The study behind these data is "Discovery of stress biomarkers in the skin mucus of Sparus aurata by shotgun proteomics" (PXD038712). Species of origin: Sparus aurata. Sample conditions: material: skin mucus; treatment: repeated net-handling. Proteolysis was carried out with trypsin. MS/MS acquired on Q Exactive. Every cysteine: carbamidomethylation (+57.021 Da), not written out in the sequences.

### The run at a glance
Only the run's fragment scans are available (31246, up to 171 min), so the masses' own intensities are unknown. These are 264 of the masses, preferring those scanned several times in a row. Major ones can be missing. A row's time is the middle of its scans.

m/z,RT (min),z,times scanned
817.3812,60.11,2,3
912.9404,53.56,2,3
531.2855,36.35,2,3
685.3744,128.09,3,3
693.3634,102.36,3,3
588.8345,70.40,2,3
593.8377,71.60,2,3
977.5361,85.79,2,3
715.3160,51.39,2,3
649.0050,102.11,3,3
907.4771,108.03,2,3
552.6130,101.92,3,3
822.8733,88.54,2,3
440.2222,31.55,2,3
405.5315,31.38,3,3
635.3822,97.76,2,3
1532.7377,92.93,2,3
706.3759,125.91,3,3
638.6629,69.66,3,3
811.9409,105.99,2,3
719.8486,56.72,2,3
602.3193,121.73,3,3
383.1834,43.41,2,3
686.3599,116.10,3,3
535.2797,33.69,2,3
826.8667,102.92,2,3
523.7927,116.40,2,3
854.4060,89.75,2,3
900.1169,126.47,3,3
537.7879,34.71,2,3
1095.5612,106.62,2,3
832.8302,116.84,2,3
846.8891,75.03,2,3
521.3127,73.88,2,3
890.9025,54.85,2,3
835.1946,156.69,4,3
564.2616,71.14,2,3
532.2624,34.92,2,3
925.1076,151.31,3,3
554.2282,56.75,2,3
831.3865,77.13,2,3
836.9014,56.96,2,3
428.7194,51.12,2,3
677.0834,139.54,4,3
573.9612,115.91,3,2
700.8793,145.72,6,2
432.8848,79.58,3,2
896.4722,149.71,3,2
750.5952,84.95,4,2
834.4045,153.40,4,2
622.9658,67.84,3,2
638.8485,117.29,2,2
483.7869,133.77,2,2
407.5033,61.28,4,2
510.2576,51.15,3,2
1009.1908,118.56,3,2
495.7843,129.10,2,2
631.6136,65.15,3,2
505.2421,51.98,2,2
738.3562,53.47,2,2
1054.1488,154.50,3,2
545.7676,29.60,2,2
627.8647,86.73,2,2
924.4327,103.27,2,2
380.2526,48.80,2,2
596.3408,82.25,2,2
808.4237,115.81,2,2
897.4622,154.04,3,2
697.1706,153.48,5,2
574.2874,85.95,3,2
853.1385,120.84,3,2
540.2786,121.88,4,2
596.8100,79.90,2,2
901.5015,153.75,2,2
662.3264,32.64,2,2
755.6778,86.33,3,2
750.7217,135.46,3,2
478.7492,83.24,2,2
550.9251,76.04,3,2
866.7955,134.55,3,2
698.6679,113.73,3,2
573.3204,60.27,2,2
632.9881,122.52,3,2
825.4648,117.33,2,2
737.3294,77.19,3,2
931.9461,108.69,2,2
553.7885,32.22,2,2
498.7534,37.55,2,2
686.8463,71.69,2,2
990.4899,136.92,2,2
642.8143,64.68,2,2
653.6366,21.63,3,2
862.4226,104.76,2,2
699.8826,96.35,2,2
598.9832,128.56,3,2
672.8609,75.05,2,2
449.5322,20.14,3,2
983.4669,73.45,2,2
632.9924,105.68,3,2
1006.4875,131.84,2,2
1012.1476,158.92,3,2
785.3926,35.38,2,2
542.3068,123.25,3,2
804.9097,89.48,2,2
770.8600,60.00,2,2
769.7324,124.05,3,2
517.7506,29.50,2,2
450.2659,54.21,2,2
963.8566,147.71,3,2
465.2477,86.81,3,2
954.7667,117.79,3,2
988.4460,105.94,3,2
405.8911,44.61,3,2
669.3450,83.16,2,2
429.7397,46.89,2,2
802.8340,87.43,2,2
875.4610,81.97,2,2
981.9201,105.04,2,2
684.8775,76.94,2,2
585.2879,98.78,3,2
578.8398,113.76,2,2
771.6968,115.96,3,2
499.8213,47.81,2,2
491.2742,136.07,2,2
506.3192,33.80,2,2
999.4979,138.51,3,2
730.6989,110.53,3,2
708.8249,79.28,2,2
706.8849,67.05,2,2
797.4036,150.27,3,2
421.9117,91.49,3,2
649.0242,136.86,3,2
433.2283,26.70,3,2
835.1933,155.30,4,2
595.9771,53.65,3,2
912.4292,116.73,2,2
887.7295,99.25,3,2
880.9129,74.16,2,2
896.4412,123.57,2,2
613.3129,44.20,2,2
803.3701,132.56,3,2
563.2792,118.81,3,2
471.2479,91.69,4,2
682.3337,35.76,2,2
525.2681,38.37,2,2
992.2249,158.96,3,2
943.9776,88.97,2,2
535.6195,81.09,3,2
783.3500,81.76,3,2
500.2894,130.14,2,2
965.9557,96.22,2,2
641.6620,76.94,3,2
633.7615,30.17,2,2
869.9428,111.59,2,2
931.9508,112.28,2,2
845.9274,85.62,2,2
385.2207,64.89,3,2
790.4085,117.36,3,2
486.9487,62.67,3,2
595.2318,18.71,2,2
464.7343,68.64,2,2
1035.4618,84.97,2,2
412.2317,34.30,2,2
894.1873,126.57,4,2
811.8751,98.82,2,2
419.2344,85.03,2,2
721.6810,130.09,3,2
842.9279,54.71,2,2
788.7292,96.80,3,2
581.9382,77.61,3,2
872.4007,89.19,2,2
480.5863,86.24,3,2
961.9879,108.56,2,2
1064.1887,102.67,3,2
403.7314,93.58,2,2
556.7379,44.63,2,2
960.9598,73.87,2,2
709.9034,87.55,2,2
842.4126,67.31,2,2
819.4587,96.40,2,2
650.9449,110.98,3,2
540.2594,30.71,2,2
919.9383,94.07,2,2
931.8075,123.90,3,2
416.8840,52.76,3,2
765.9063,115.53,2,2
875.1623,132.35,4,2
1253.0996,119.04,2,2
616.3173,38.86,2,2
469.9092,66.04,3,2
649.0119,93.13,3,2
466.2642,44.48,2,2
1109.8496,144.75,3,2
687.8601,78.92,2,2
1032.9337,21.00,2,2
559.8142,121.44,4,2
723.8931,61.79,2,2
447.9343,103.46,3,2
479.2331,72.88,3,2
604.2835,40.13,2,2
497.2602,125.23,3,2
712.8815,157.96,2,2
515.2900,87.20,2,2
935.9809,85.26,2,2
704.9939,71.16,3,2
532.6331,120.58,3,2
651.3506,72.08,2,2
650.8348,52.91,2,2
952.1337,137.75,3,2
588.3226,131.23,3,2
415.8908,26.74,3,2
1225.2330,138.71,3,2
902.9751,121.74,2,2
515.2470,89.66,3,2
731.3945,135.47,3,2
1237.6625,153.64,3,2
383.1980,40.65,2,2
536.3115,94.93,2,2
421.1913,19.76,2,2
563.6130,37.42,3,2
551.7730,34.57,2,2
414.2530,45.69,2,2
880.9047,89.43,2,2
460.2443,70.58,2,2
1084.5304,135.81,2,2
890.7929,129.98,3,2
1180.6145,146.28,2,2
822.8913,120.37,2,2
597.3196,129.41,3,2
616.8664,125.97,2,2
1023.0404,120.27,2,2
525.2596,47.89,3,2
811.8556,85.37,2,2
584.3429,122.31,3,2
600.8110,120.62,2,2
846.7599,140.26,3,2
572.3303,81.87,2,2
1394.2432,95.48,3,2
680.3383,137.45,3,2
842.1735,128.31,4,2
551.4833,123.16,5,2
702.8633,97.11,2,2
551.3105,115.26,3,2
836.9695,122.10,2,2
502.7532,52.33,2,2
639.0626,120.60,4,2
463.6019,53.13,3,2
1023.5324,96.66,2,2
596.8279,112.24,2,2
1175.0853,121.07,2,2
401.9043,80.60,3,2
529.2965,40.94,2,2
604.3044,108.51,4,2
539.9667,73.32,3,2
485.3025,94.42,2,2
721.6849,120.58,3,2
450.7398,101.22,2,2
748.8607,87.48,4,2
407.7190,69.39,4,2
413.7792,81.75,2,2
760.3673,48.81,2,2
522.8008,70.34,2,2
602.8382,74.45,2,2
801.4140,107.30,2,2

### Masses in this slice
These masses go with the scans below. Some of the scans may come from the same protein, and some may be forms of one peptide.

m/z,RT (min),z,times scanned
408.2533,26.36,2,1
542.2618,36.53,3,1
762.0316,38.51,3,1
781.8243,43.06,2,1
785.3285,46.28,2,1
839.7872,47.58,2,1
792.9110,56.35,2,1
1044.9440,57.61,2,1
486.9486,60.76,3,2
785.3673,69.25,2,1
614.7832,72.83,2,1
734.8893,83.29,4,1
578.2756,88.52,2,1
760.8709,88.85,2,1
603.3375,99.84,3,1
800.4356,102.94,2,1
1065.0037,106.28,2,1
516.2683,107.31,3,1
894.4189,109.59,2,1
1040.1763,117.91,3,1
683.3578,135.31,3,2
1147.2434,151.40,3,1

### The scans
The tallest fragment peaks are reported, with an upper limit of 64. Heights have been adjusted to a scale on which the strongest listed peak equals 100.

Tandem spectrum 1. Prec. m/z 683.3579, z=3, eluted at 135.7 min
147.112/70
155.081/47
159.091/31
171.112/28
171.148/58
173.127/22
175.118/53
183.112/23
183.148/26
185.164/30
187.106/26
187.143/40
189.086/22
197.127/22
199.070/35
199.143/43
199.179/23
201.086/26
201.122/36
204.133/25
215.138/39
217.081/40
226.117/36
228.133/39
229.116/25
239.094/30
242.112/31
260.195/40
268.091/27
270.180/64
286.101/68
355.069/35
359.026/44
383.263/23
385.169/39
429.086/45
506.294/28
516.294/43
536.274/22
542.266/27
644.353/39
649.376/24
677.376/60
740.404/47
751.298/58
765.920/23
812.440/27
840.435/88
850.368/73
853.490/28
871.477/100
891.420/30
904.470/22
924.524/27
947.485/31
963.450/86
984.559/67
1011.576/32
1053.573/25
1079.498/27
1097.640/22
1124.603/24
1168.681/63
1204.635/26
Fragment ions: 147.112 y1 +K | 204.133 y2 +G | 542.266 y6 | 1204.635 y12 | 765.920 y15++ +VQV | 947.485 y18++ +SFE | 155.081 b2 +GP | 242.112 b3 +S | 187.106 y2-NH3
Rank 1: GPSFEVQVGLHELLGHGSGK
Probability correct: 90%
From: Dipeptidyl peptidase 3 (DPP3, A0A671VIP8)
Another precursor seems to contribute: YRIPFYMSTDCENLLK, 3+, precursor 684.00. Ions: 260.195 y2 | 677.376 b5 | 840.435 b6 | 891.420 y7 | 1079.498 y9

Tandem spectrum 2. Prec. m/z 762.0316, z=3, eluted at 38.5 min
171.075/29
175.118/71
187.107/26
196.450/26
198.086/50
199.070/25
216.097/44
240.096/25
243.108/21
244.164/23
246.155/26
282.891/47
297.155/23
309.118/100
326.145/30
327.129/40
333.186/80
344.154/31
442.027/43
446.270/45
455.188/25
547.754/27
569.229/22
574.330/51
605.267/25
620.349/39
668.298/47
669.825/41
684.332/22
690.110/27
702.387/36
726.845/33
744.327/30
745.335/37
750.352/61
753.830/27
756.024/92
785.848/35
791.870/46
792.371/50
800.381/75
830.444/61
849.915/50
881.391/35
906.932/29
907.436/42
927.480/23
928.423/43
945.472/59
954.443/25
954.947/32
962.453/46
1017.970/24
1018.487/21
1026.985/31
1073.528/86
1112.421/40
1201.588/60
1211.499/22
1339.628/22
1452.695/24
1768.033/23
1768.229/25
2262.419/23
Fragment ions: 175.118 y1 +R | 333.186 y3 +GT | 446.270 y4 +I | 574.330 y5 +Q | 702.387 y6 +Q | 830.444 y7 +Q | 945.472 y8 +D | 1073.528 y9 +Q | 1201.588 y10 +Q | 669.825 y11++ +H | 1452.695 y12 +N | 726.845 y12++ | 800.381 y13++ +F | 849.915 y14++ +V | 906.932 y15++ +N | 216.097 b2 +QS | 344.154 b3 +Q | 791.870 y13-NH3++ | 962.453 y16-NH3++ | 198.086 b2-H2O | 199.070 b2-NH3 | 326.145 b3-H2O | 327.129 b3-NH3 | 455.188 b4-NH3 | 569.229 b5-NH3 | 668.298 b6-NH3 | 928.423 b8-H2O | 756.024 parent-H2O+++ | 243.108 internal QN | 792.371 y13-NH3++ M+1 | 907.436 y15++ M+1
Rank 1: QSQQNVFNHQQDQQQIGTR
Probability correct: 99%
From: Uncharacterized LOC115578787 (LOC115578787, A0A671VS94)

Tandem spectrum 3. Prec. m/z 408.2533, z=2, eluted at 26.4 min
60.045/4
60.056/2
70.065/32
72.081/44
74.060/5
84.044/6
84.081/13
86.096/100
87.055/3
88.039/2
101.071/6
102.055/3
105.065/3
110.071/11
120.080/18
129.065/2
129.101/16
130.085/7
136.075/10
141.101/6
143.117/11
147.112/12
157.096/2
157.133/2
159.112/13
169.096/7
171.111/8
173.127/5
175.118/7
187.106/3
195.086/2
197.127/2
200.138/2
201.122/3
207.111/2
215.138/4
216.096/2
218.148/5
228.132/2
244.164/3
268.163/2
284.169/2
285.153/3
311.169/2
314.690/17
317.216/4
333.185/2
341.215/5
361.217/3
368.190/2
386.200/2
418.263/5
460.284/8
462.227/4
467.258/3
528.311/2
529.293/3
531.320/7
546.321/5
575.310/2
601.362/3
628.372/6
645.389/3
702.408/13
Fragment ions: 147.112 y1 +K | 218.148 y2 +A | 317.216 y3 +V | 418.263 y4 +T | 546.321 y5 +Q | 645.389 y6 +V | 702.408 y7 +G | 171.111 b2 +LG | 129.101 y1-H2O | 130.085 y1-NH3 | 200.138 y2-H2O | 201.122 y2-NH3 | 528.311 y5-H2O | 529.293 y5-NH3 | 143.117 a2 | 157.096 internal GV | 228.132 internal VQ | 285.153 internal GVQ | 386.200 internal GVQT | 72.081 imm(V) | 74.060 imm(T) | 84.044 imm(Q-NH3) | 84.081 imm(K-NH3) | 86.096 imm(L/I) | 101.071 imm(Q)
Rank 1: LGVQTVAK
Probability correct: 99%
From: Paxillin (PXN, A0A671UFL9)

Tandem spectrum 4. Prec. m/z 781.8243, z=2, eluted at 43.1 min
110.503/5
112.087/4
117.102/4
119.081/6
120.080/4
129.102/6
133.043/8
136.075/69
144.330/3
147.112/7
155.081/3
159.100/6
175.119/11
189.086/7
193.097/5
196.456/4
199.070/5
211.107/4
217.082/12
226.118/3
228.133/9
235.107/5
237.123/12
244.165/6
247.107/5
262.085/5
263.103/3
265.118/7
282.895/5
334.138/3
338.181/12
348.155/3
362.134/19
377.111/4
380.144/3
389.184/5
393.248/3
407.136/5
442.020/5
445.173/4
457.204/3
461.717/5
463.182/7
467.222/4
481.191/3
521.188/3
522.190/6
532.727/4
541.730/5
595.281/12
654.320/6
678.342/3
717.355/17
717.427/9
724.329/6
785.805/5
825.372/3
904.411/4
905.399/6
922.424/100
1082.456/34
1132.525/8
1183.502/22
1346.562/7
Fragment ions: 175.119 y1 +R | 338.181 y2 +Y | 467.222 y3 +E | 595.281 y4 +Q | 724.329 y5 +E | 825.372 y6 +T | 922.424 y7 +P | 461.717 y7++ | 1082.456 y8 +C | 541.730 y8++ | 1183.502 y9 +T | 1346.562 y10 +Y | 217.082 b2 +DT | 380.144 b3 +Y | 481.191 b4 +T | 904.411 y7-H2O | 905.399 y7-NH3 | 532.727 y8-H2O++ | 199.070 b2-H2O | 362.134 b3-H2O | 463.182 b4-H2O | 189.086 a2 | 237.123 internal TY-CO | 247.107 internal TY-H2O | 262.085 internal TC | 265.118 internal TY | 112.087 imm(R-NH3) | 133.043 imm(C(cam)) | 136.075 imm(Y)
Rank 1: DTYTCPTEQEYR
Probability correct: 99%
From: Geranylgeranyl pyrophosphate synthase (GGPS1, A0A671VKC2)

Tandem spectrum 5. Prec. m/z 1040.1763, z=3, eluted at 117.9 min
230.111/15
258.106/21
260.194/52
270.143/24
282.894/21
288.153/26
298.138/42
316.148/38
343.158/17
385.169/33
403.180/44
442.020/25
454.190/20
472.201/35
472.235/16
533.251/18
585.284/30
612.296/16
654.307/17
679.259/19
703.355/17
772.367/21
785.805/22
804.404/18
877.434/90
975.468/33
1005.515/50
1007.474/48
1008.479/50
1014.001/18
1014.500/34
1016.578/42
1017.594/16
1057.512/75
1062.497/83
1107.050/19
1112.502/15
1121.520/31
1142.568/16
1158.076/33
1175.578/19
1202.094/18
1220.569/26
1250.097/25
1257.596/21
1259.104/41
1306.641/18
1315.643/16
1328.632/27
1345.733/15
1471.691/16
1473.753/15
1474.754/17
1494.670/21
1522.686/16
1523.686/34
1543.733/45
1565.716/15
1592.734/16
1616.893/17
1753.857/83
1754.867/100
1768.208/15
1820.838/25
Fragment ions: 260.194 y2 +IK | 1005.515 y8 | 1142.568 y9 +H | 1257.596 y10 +D | 1328.632 y11 +A | 1543.733 y13 +SQ | 772.367 y13++ | 1753.857 y15 +PI | 877.434 y15++ | 1014.001 y18++ +SSV | 1057.512 y19++ +S | 1107.050 y20++ +V | 316.148 b3 +DSI | 403.180 b4 +S | 1250.097 y23-NH3++ | 1306.641 y24-NH3++ | 298.138 b3-H2O | 385.169 b4-H2O | 472.201 b5-H2O | 585.284 b6-H2O | 288.153 a3 | 230.111 internal EQ-CO | 258.106 internal EQ | 612.296 internal PISQAD | 1014.500 y18++ M+1 | 1754.867 y15 M+1
Rank 1: DSISSLDSTVSSSVPISQADHPEQYEVIK
Probability correct: 90%
From: ARF guanine nucleotide exchange factor 2 (ARFGEF2, A0A671WX18)

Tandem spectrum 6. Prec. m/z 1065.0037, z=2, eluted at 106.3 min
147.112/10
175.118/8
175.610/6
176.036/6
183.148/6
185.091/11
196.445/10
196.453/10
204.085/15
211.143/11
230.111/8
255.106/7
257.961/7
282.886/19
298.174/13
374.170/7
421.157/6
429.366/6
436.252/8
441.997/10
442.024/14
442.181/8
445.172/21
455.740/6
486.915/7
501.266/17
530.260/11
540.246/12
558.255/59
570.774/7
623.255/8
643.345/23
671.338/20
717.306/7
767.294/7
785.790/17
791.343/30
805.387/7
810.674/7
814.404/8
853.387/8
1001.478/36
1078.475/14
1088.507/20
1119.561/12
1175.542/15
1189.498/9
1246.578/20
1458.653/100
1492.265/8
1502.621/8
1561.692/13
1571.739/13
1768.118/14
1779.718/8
Fragment ions: 175.118 y1 +R | 623.255 y5 | 791.343 y7 +PA | 1001.478 y9 +PL | 1088.507 y10 +S | 1175.542 y11 +S | 1246.578 y12 +A | 1458.653 y14 +PD | 1571.739 y15 +L | 211.143 b2 +LP | 298.174 b3 +S | 558.255 b5 +ME | 671.338 b6 +L | 540.246 b5-H2O | 183.148 a2 | 530.260 a5 | 643.345 a6 | 185.091 internal PS | 374.170 internal MEL | 445.172 internal PSME
Rank 1: LPSMELPDASSPLPASNSCR
Probability correct: 99%
From: polynucleotide adenylyltransferase (PAPOLG, A0A671VLF1)

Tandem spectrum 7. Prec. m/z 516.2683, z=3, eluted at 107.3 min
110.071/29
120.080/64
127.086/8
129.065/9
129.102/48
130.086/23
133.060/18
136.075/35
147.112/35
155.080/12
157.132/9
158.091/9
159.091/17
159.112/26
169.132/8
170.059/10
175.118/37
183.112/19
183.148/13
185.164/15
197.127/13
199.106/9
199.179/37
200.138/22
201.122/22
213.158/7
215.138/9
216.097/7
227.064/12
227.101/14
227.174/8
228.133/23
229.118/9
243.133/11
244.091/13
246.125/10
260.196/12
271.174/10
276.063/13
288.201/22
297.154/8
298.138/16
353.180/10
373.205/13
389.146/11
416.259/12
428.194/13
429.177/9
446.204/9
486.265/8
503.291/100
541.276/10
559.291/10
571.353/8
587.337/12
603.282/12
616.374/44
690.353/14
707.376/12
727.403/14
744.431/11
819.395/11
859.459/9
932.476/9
Fragment ions: 147.112 y1 +K | 183.112 y3++ +FA | 690.353 y6 +SHT | 819.395 y7 +E | 932.476 y8 +L | 227.174 b2 +LL | 129.102 y1-H2O | 130.086 y1-NH3 | 200.138 y2-H2O | 201.122 y2-NH3 | 199.179 a2 | 389.146 internal LDC | 110.071 imm(H) | 120.080 imm(F)
Rank 1: LLDCLLESHTFAK
Probability correct: 99%
From: ARF guanine nucleotide exchange factor 2 (ARFGEF2, A0A671WX18)

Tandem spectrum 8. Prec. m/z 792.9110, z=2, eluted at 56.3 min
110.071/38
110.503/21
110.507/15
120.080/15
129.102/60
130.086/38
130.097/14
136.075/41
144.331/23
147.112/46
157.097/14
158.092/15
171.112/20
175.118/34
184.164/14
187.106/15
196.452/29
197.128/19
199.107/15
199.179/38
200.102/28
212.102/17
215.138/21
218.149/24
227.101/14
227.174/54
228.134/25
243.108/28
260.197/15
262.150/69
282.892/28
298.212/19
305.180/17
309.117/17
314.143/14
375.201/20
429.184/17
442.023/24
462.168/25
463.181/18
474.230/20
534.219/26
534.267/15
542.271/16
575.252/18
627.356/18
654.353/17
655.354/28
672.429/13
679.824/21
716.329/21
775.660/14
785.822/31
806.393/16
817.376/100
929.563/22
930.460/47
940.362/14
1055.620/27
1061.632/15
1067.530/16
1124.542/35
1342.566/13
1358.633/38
Fragment ions: 175.118 y1 +R | 262.150 y2 +S | 474.230 y4 +PD | 716.329 y7 +GNA | 817.376 y8 +T | 930.460 y9 +I | 1067.530 y10 +H | 534.267 y10++ | 1124.542 y11 +G | 1358.633 y13 +AY | 679.824 y13++ | 227.174 b2 +LI | 298.212 b3 +A | 655.354 b6 +YGH | 158.092 y1-NH3 | 199.179 a2 | 627.356 a6 | 197.128 internal IT-H2O | 215.138 internal IT | 243.108 internal GNA | 429.184 internal AYGH | 110.071 imm(H) | 136.075 imm(Y)
Rank 1: LIAYGHITGNAPDSR
Probability correct: 99%
From: ARF guanine nucleotide exchange factor 2 (ARFGEF2, A0A671WX18)

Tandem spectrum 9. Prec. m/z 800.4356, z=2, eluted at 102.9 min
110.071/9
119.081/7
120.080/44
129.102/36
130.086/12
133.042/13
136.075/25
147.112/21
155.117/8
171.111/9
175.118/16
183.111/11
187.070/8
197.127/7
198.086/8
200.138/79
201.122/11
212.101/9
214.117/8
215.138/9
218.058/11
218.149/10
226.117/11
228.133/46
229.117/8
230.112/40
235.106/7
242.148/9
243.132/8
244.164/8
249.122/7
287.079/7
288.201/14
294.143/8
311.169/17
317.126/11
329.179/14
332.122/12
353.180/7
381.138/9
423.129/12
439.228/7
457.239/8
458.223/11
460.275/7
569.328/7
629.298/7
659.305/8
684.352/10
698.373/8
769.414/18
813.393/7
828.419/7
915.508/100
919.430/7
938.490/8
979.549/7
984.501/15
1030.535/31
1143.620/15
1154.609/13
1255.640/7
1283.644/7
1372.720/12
Fragment ions: 147.112 y1 +K | 218.149 y2 +A | 460.275 y4 +LE | 915.508 y9 | 1030.535 y10 +D | 1143.620 y11 +L | 1372.720 y13 +TQ | 228.133 b2 +NI | 329.179 b3 +T | 457.239 b4 +Q | 129.102 y1-H2O | 130.086 y1-NH3 | 201.122 y2-NH3 | 311.169 b3-H2O | 439.228 b4-H2O | 200.138 a2 | 197.127 internal IT-H2O | 212.101 internal TQ-H2O | 215.138 internal IT | 229.117 internal LD | 230.112 internal TQ | 242.148 internal QL | 243.132 internal LE | 458.223 internal TQLD | 569.328 internal PGSTLL
Rank 1: NITQLDPGSTLLEAK
Probability correct: 99%
From: Fas (TNFRSF6) associated factor 1 (FAF1, A0A671VZL1)

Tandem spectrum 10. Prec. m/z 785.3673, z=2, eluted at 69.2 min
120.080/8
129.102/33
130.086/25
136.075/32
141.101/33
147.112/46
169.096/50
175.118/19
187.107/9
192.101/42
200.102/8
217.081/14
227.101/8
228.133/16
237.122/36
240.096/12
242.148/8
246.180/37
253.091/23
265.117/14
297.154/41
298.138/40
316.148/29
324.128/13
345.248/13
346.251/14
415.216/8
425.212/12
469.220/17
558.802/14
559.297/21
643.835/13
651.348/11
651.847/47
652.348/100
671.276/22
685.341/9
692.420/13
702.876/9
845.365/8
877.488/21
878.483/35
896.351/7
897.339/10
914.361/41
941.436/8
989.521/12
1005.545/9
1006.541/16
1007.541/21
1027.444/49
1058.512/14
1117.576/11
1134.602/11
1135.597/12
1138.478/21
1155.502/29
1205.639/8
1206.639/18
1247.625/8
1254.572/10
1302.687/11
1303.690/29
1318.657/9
Fragment ions: 175.118 y1 +R | 469.220 y3 +YM | 671.276 y5 +SD | 914.361 y7 +QD | 1027.444 y8 +L | 1155.502 y9 +Q | 1254.572 y10 +V | 187.107 b2 +VS | 316.148 b3 +E | 415.216 b4 +V | 896.351 y7-H2O | 897.339 y7-NH3 | 1138.478 y9-NH3 | 169.096 b2-H2O | 298.138 b3-H2O | 136.075 imm(Y)
Rank 1: VSEVQLQDSDYMR
Probability correct: 99%
From: Deoxynucleoside triphosphate triphosphohydrolase SAMHD1 (SAMHD1, A0A671W7M4)

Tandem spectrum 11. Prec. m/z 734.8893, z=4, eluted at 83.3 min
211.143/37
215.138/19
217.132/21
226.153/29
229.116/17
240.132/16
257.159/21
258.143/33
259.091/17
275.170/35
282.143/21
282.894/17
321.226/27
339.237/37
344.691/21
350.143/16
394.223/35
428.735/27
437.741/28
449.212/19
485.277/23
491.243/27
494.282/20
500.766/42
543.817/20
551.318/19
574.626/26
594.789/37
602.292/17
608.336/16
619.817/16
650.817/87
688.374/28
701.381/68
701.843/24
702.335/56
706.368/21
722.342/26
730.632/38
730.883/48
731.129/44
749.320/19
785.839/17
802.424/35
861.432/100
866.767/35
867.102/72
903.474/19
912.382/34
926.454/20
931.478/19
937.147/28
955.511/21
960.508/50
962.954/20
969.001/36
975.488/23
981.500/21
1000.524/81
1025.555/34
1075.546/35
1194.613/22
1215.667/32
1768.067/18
Fragment ions: 275.170 y2 +QK | 491.243 y4 +SE | 701.381 y6 +PI | 802.424 y7 +T | 903.474 y8 +T | 1000.524 y9 +P | 500.766 y9++ | 619.817 y11++ +TH | 861.432 y15++ | 574.626 y15+++ | 975.488 y17++ +VE | 1075.546 y19++ +SI | 866.767 y23+++ | 226.153 b2 +KP | 339.237 b3 +L | 551.318 b5 +PD | 688.374 b6 +H | 344.691 b6++ | 394.223 b7++ +V | 437.741 b8++ +S | 494.282 b9++ +I | 543.817 b10++ +V | 1215.667 b11 +E | 608.336 b11++ | 969.001 b17++ | 257.159 y2-H2O | 258.143 y2-NH3 | 321.226 b3-H2O | 428.735 b8-H2O++ | 485.277 b9-H2O++ | 730.632 parent-NH3++++ | 211.143 internal PL | 229.116 internal VE | 259.091 internal EE | 350.143 internal PDH | 449.212 internal PDHV | 722.342 internal PKEETH | 730.883 parent-NH3++++ M+1 | 731.129 parent-NH3++++ M+2 | 867.102 y23+++ M+1
Rank 1: KPLPDHVSIVEPKEETHPTTPISEQK
Probability correct: 98%
From: DNA-(apurinic or apyrimidinic site) lyase (rps3, A0A671UC86)

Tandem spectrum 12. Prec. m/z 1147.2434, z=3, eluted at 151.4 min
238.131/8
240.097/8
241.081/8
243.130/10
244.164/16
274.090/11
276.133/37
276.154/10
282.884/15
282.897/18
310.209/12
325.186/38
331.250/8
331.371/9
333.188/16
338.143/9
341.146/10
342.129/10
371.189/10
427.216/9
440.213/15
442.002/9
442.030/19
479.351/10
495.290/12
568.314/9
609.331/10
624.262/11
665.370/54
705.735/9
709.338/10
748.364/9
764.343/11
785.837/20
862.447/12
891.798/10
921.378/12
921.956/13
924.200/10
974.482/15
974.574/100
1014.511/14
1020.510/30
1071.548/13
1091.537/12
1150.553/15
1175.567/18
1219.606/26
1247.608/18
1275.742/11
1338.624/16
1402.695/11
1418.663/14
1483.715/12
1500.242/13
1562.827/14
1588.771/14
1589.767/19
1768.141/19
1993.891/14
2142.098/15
Fragment ions: no ion series assigned
Rank 1: no confident match

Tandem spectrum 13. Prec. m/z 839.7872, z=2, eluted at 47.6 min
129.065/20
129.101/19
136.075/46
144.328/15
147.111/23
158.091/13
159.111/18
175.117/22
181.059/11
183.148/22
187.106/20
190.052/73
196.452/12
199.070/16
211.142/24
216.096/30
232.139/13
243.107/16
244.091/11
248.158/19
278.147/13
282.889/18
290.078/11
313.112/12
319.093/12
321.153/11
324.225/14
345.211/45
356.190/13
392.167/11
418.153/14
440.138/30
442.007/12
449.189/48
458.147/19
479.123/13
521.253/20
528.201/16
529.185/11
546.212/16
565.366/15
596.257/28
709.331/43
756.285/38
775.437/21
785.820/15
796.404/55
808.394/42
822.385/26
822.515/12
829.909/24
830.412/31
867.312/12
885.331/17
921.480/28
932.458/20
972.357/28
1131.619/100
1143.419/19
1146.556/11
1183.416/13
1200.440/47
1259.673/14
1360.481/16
Fragment ions: 175.117 y1 +R | 232.139 y2 +G | 392.167 y3 +C | 449.189 y4 +G | 596.257 y5 +F | 756.285 y6 +C | 885.331 y7 +E | 972.357 y8 +S | 1143.419 y10 +GN | 1200.440 y11 +G | 1360.481 y12 +C | 190.052 b1 +(ac)-M(ox) | 319.093 b2 +E | 479.123 b3 +C | 158.091 y1-NH3 | 867.312 y7-H2O | 1183.416 y11-NH3
Rank 1: (ac)-M(ox)ECGGNSECFGCGR
Probability correct: 99%
From: CCHC-type zinc finger, nucleic acid binding protein a (ZCCHC13, A0A671VZK3)

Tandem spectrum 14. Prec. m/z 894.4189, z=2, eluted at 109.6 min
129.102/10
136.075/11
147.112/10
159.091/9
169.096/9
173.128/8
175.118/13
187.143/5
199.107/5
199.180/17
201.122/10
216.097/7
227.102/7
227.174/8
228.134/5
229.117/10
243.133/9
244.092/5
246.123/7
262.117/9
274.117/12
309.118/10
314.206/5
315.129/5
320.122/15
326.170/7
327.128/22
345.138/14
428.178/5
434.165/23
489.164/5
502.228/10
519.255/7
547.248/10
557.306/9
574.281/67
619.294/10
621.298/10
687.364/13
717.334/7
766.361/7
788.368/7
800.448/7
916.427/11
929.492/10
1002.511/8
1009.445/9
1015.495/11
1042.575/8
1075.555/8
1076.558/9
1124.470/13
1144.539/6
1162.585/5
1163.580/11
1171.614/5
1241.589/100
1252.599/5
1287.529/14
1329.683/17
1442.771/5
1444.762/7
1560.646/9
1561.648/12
Fragment ions: 175.118 y1 +R | 557.306 y5 | 717.334 y6 +C | 788.368 y7 +A | 916.427 y8 +Q | 1015.495 y9 +V | 1144.539 y10 +E | 1241.589 y11 +P | 621.298 y11++ | 320.122 b3 +DGF | 434.165 b4 +N | 547.248 b5 +I | 519.255 a5 | 326.170 internal PEV
Rank 1: DGFNIPEVQACPEVGR
Probability correct: 99%
From: Ubiquitin carboxyl-terminal hydrolase CYLD (cyldl, A0A671XIW4)
Another precursor seems to contribute: ESQISAEIELLPTNDK, 2+, precursor 893.96. Ions: 147.112 y1 | 345.138 b3 | 574.281 y5 | 687.364 y6 | 800.448 y7 | 929.492 y8 | 1042.575 y9 | 1171.614 y10 | 1329.683 y12 | 1442.771 y13

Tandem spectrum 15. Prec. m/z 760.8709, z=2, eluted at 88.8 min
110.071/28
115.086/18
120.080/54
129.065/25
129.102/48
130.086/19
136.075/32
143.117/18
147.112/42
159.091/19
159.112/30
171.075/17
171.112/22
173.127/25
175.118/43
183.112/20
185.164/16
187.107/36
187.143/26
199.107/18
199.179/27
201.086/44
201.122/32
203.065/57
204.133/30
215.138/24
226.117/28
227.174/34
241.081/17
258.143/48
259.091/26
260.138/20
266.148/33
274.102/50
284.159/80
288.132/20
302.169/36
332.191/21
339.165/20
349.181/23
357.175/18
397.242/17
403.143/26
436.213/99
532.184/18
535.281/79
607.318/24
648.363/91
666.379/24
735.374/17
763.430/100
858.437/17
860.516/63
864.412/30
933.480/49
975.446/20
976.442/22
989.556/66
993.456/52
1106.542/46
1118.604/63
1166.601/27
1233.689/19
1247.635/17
Fragment ions: 175.118 y1 +R | 349.181 y3 +SS | 436.213 y4 +S | 535.281 y5 +V | 648.363 y6 +L | 860.516 y8 +VL | 989.556 y9 +E | 1118.604 y10 +E | 1247.635 y11 +E | 203.065 b2 +SD | 274.102 b3 +A | 403.143 b4 +E | 532.184 b5 +E
Rank 1: SDAEEEVLLVSSSR
Probability correct: 90%
From: diphosphoinositol-polyphosphate diphosphatase (NUDT3, A0A671YT30)

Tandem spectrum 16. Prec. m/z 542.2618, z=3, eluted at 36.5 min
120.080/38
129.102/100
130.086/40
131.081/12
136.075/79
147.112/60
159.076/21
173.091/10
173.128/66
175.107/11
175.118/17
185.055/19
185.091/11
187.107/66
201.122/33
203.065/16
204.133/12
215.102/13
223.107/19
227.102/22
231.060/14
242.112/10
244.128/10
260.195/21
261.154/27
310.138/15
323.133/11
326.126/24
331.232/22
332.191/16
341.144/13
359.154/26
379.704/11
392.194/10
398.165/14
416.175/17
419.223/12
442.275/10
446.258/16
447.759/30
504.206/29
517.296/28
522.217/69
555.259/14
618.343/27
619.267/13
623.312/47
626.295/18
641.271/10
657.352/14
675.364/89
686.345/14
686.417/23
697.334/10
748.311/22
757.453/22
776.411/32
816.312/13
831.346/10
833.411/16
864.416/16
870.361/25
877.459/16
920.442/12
Fragment ions: 147.112 y1 +K | 260.195 y2 +I | 331.232 y3 +A | 446.258 y4 +D | 517.296 y5 +A | 618.343 y6 +T | 675.364 y7 +G | 776.411 y8 +T | 877.459 y9 +T | 231.060 b2 +DD | 359.154 b3 +K | 522.217 b4 +Y | 619.267 b5 +P | 310.138 b5++ | 748.311 b6 +E | 129.102 y1-H2O | 130.086 y1-NH3 | 657.352 y7-H2O | 379.704 y8-H2O++ | 341.144 b3-H2O | 504.206 b4-H2O | 831.346 b7-H2O | 416.175 b7-H2O++ | 203.065 a2 | 131.081 internal TG-CO | 159.076 internal TG | 173.091 internal TA | 227.102 internal PE | 244.128 internal DK | 136.075 imm(Y)
Rank 1: DDKYPETTGTADAIK
Probability correct: 99%
From: Zgc:162944 (zgc:162944, A0A671UWL9)
Another precursor seems to contribute: MGHAGAIIAGGK, 2+, precursor 541.79. Ions: 204.133 y2 | 261.154 y3 | 326.126 b3 | 332.191 y4 | 686.417 y8 | 757.453 y9

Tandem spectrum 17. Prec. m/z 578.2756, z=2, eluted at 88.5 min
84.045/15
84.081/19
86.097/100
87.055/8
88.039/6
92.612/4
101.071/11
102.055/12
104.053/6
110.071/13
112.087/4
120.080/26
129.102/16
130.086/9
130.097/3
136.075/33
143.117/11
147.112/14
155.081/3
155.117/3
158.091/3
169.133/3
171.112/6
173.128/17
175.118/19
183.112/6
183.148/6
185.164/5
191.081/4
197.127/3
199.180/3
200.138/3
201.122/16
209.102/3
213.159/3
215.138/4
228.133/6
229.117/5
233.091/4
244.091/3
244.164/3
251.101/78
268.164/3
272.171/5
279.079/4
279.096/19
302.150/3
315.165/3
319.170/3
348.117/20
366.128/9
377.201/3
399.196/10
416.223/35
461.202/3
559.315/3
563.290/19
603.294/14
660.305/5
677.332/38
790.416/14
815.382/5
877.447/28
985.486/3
Fragment ions: 175.118 y1 +R | 319.170 y3 +GS | 416.223 y4 +P | 563.290 y5 +F | 677.332 y6 +N | 790.416 y7 +L | 877.447 y8 +S | 279.096 b2 +DY | 366.128 b3 +S | 158.091 y1-NH3 | 399.196 y4-NH3 | 660.305 y6-NH3 | 348.117 b3-H2O | 461.202 b4-H2O | 88.039 a1 | 251.101 a2 | 155.081 internal PG | 173.128 internal SL-CO | 183.112 internal SL-H2O | 200.138 internal LN-CO | 201.122 internal SL | 228.133 internal LN | 302.150 internal FPG | 315.165 internal SLN | 86.097 imm(L/I) | 87.055 imm(N) | 112.087 imm(R-NH3) | 120.080 imm(F) | 136.075 imm(Y)
Rank 1: DYSLNFPGSR
Probability correct: 99%
From: Fas (TNFRSF6) associated factor 1 (FAF1, A0A671VZL1)

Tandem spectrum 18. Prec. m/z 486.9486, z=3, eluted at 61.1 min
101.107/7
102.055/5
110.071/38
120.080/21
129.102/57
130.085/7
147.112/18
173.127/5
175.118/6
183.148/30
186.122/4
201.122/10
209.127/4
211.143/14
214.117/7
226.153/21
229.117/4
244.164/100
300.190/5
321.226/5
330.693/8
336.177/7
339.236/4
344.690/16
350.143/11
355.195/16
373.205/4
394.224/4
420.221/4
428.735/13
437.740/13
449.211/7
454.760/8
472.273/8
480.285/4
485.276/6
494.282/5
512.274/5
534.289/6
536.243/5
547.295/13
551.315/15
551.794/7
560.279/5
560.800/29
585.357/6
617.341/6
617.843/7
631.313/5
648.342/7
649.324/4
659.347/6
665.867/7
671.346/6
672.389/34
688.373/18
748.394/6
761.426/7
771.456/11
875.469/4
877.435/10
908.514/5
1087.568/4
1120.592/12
Relative to scan 11, the neutral mass is about 1477.70 Da lighter. Recurring here: that scan's b2, b3, b5, b6, b6++, b7++, b8++ and b9++.
Fragment ions: 147.112 y1 +K | 244.164 y2 +P | 373.205 y3 +E | 472.273 y4 +V | 585.357 y5 +I | 672.389 y6 +S | 771.456 y7 +V | 908.514 y8 +H | 454.760 y8++ | 512.274 y9++ +D | 1120.592 y10 +P | 560.800 y10++ | 617.341 y11++ +L | 665.867 y12++ +P | 226.153 b2 +KP | 339.236 b3 +L | 551.315 b5 +PD | 688.373 b6 +H | 344.690 b6++ | 394.224 b7++ +V | 437.740 b8++ +S | 494.282 b9++ +I | 129.102 y1-H2O | 130.085 y1-NH3 | 355.195 y3-H2O | 551.794 y10-H2O++ | 209.127 b2-NH3 | 321.226 b3-H2O | 534.289 b5-NH3 | 671.346 b6-NH3 | 336.177 b6-NH3++ | 428.735 b8-H2O++ | 485.276 b9-H2O++ | 101.107 a1 | 173.127 internal SI-CO | 183.148 internal PL-CO | 201.122 internal SI | 211.143 internal PL | 229.117 internal VE | 300.190 internal VSI | 350.143 internal PDH | 449.211 internal PDHV | 536.243 internal PDHVS | 560.279 internal PLPDH | 649.324 internal PDHVSI | 659.347 internal PLPDHV | 102.055 imm(E) | 110.071 imm(H) | 617.843 y11++ M+1
Rank 1: KPLPDHVSIVEPK
Probability correct: 99%
From: DNA-(apurinic or apyrimidinic site) lyase (rps3, A0A671UC86)

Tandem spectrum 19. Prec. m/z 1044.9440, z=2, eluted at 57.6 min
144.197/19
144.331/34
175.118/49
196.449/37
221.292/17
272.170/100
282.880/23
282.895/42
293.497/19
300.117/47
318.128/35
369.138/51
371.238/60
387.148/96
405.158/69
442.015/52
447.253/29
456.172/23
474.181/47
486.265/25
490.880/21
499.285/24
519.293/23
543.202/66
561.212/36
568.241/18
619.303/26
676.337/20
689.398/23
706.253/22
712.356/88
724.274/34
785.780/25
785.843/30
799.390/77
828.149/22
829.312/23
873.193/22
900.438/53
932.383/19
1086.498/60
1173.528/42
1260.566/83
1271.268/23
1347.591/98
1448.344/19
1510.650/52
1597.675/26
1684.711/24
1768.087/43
Fragment ions: 175.118 y1 +R | 272.170 y2 +P | 371.238 y3 +V | 486.265 y4 +D | 712.356 y6 +PE | 799.390 y7 +S | 900.438 y8 +T | 1086.498 y10 +GE | 1173.528 y11 +S | 1260.566 y12 +S | 1347.591 y13 +S | 1510.650 y14 +Y | 1597.675 y15 +S | 1684.711 y16 +S | 318.128 b3 +(ac)-SST | 405.158 b4 +S | 829.312 b8 | 300.117 b3-H2O | 387.148 b4-H2O | 474.181 b5-H2O | 561.212 b6-H2O | 724.274 b7-H2O
Rank 1: (ac)-SSTSSSYSSSGETSPEDVPR
Probability correct: 99%
From: non-specific serine/threonine protein kinase (ARAF, A0A671UW21)

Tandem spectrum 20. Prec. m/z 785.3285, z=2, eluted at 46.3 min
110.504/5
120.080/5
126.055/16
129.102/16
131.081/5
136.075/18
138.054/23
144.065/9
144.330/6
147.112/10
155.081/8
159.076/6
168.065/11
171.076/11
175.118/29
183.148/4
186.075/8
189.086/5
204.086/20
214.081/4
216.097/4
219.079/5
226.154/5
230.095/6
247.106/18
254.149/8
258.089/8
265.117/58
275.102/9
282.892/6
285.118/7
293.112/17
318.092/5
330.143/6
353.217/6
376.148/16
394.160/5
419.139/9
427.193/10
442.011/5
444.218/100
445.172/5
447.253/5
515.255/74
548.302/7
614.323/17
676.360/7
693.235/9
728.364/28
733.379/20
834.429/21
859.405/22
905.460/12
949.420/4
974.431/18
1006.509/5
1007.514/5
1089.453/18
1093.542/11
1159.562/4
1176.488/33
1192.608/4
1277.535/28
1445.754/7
Fragment ions: 175.118 y1 +R | 444.218 y4 +PGD | 515.255 y5 +A | 614.323 y6 +V | 728.364 y7 +N | 859.405 y8 +M | 974.431 y9 +D | 1089.453 y10 +D | 1176.488 y11 +S | 1277.535 y12 +T | 293.112 b2 +EY | 394.160 b3 +T | 330.143 y3-NH3 | 427.193 y4-NH3 | 275.102 b2-H2O | 376.148 b3-H2O | 693.235 b6-H2O | 265.117 a2 | 155.081 internal PG | 171.076 internal TS-H2O | 189.086 internal TS | 318.092 internal SDD | 419.139 internal TSDD | 136.075 imm(Y)
Rank 1: EYTSDDMNVAPGDR
Probability correct: 99%
From: ARF guanine nucleotide exchange factor 2 (ARFGEF2, A0A671WX18)
Another precursor seems to contribute: ASSGSAM(ox)ATKPGVVSTATGGATGSGVK, 3+, precursor 785.06. Ions: 147.112 y1 | 159.076 b2 | 447.253 y5 | 548.302 y6 | 676.360 y8 | 733.379 y9 | 834.429 y10 | 905.460 y11 | 1006.509 y12 | 1093.542 y13 | 1192.608 y14 | 1445.754 y17

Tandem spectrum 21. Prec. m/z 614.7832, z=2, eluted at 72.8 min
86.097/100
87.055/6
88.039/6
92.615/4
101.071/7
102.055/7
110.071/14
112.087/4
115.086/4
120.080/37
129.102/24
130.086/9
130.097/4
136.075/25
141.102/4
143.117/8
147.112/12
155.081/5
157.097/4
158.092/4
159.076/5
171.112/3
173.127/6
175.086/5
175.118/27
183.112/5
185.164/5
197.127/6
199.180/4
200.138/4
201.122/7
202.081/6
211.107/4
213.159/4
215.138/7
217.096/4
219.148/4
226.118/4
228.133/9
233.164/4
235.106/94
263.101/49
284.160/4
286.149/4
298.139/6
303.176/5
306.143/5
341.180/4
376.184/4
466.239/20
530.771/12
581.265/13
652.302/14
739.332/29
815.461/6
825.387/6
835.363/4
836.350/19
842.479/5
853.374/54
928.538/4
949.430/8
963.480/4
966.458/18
Fragment ions: 175.118 y1 +R | 303.176 y2 +Q | 466.239 y3 +Y | 581.265 y4 +D | 652.302 y5 +A | 739.332 y6 +S | 853.374 y7 +N | 966.458 y8 +L | 263.101 b2 +DF | 376.184 b3 +L | 158.092 y1-NH3 | 286.149 y2-NH3 | 835.363 y7-H2O | 836.350 y7-NH3 | 949.430 y8-NH3 | 88.039 a1 | 235.106 a2 | 159.076 internal SA | 200.138 internal LN-CO | 202.081 internal NS | 228.133 internal LN | 86.097 imm(L/I) | 87.055 imm(N) | 101.071 imm(Q) | 112.087 imm(R-NH3) | 120.080 imm(F) | 136.075 imm(Y)
Rank 1: DFLNSADYQR
Probability correct: 99%
From: mitogen-activated protein kinase kinase kinase (MAP3K6, A0A671XJC7)

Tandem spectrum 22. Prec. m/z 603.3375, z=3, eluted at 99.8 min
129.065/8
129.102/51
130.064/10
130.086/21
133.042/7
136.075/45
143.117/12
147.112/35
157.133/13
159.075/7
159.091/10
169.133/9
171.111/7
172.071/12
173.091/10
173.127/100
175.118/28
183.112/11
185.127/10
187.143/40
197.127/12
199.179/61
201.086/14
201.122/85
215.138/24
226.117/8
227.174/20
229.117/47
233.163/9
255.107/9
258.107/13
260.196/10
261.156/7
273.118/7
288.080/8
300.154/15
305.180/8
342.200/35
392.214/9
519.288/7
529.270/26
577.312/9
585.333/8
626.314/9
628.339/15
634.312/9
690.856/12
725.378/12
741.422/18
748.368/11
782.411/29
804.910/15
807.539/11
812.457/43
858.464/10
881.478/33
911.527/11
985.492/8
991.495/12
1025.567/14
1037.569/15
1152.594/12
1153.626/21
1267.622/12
Fragment ions: 147.112 y1 +K | 305.180 y3 +GT | 392.214 y4 +S | 529.270 y5 +H | 628.339 y6 +V | 741.422 y7 +L | 812.457 y8 +A | 911.527 y9 +V | 1025.567 y10 +N | 1153.626 y12 +GA | 577.312 y12++ | 227.174 b2 +LL | 342.200 b3 +D | 129.102 y1-H2O | 130.086 y1-NH3 | 725.378 y15-NH3++ | 782.411 y16-H2O++ | 199.179 a2 | 258.107 internal AEG | 300.154 internal DLA
Rank 1: LLDLAEGANVALVHSGTK
Probability correct: 99%
From: Low density lipoprotein receptor adaptor protein 1b (LDLRAP1, A0A671WHH1)

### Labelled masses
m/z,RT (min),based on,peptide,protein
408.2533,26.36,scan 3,LGVQTVAK,PXN
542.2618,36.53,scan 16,DDKYPETTGTADAIK,Zgc:162944 (A0A671UWL9)
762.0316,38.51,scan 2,QSQQNVFNHQQDQQQIGTR,Uncharacterized LOC115578787 (A0A671VS94)
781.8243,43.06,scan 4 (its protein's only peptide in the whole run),DTYTCPTEQEYR,GGPS1 (rests on one peptide)
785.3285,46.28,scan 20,EYTSDDMNVAPGDR,ARFGEF2
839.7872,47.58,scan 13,(ac)-M(ox)ECGGNSECFGCGR,ZCCHC13
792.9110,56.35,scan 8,LIAYGHITGNAPDSR,ARFGEF2
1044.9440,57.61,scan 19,(ac)-SSTSSSYSSSGETSPEDVPR,ARAF
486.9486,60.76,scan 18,KPLPDHVSIVEPK,rps3
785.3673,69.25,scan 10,VSEVQLQDSDYMR,SAMHD1
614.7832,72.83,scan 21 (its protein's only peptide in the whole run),DFLNSADYQR,MAP3K6 (rests on one peptide)
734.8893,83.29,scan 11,KPLPDHVSIVEPKEETHPTTPISEQK,rps3
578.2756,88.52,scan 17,DYSLNFPGSR,FAF1
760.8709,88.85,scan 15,SDAEEEVLLVSSSR,NUDT3
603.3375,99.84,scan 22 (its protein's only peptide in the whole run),LLDLAEGANVALVHSGTK,LDLRAP1 (rests on one peptide)
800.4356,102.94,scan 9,NITQLDPGSTLLEAK,FAF1
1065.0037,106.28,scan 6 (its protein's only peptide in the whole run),LPSMELPDASSPLPASNSCR,PAPOLG (rests on one peptide)
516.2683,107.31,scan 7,LLDCLLESHTFAK,ARFGEF2
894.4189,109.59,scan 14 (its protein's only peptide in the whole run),DGFNIPEVQACPEVGR,cyldl (rests on one peptide)
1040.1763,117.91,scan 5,DSISSLDSTVSSSVPISQADHPEQYEVIK,ARFGEF2
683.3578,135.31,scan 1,GPSFEVQVGLHELLGHGSGK,DPP3
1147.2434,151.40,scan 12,unknown,-

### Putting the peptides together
- Scans 5, 7, 8 and 20: 4 peptides of ARF guanine nucleotide exchange factor 2 (ARFGEF2, A0A671WX18). These scans cover residues 111-125, 675-703, 1371-1384 and 1679-1691 of its 1846 residues.
- Scans 9 and 17: 2 peptides of Fas (TNFRSF6) associated factor 1 (FAF1, A0A671VZL1). These scans cover residues 230-239 and 646-660 of its 673 residues.
- Scans 11 and 18: 2 peptides of DNA-(apurinic or apyrimidinic site) lyase (rps3, A0A671UC86). These scans cover residues 202-227 of its 245 residues.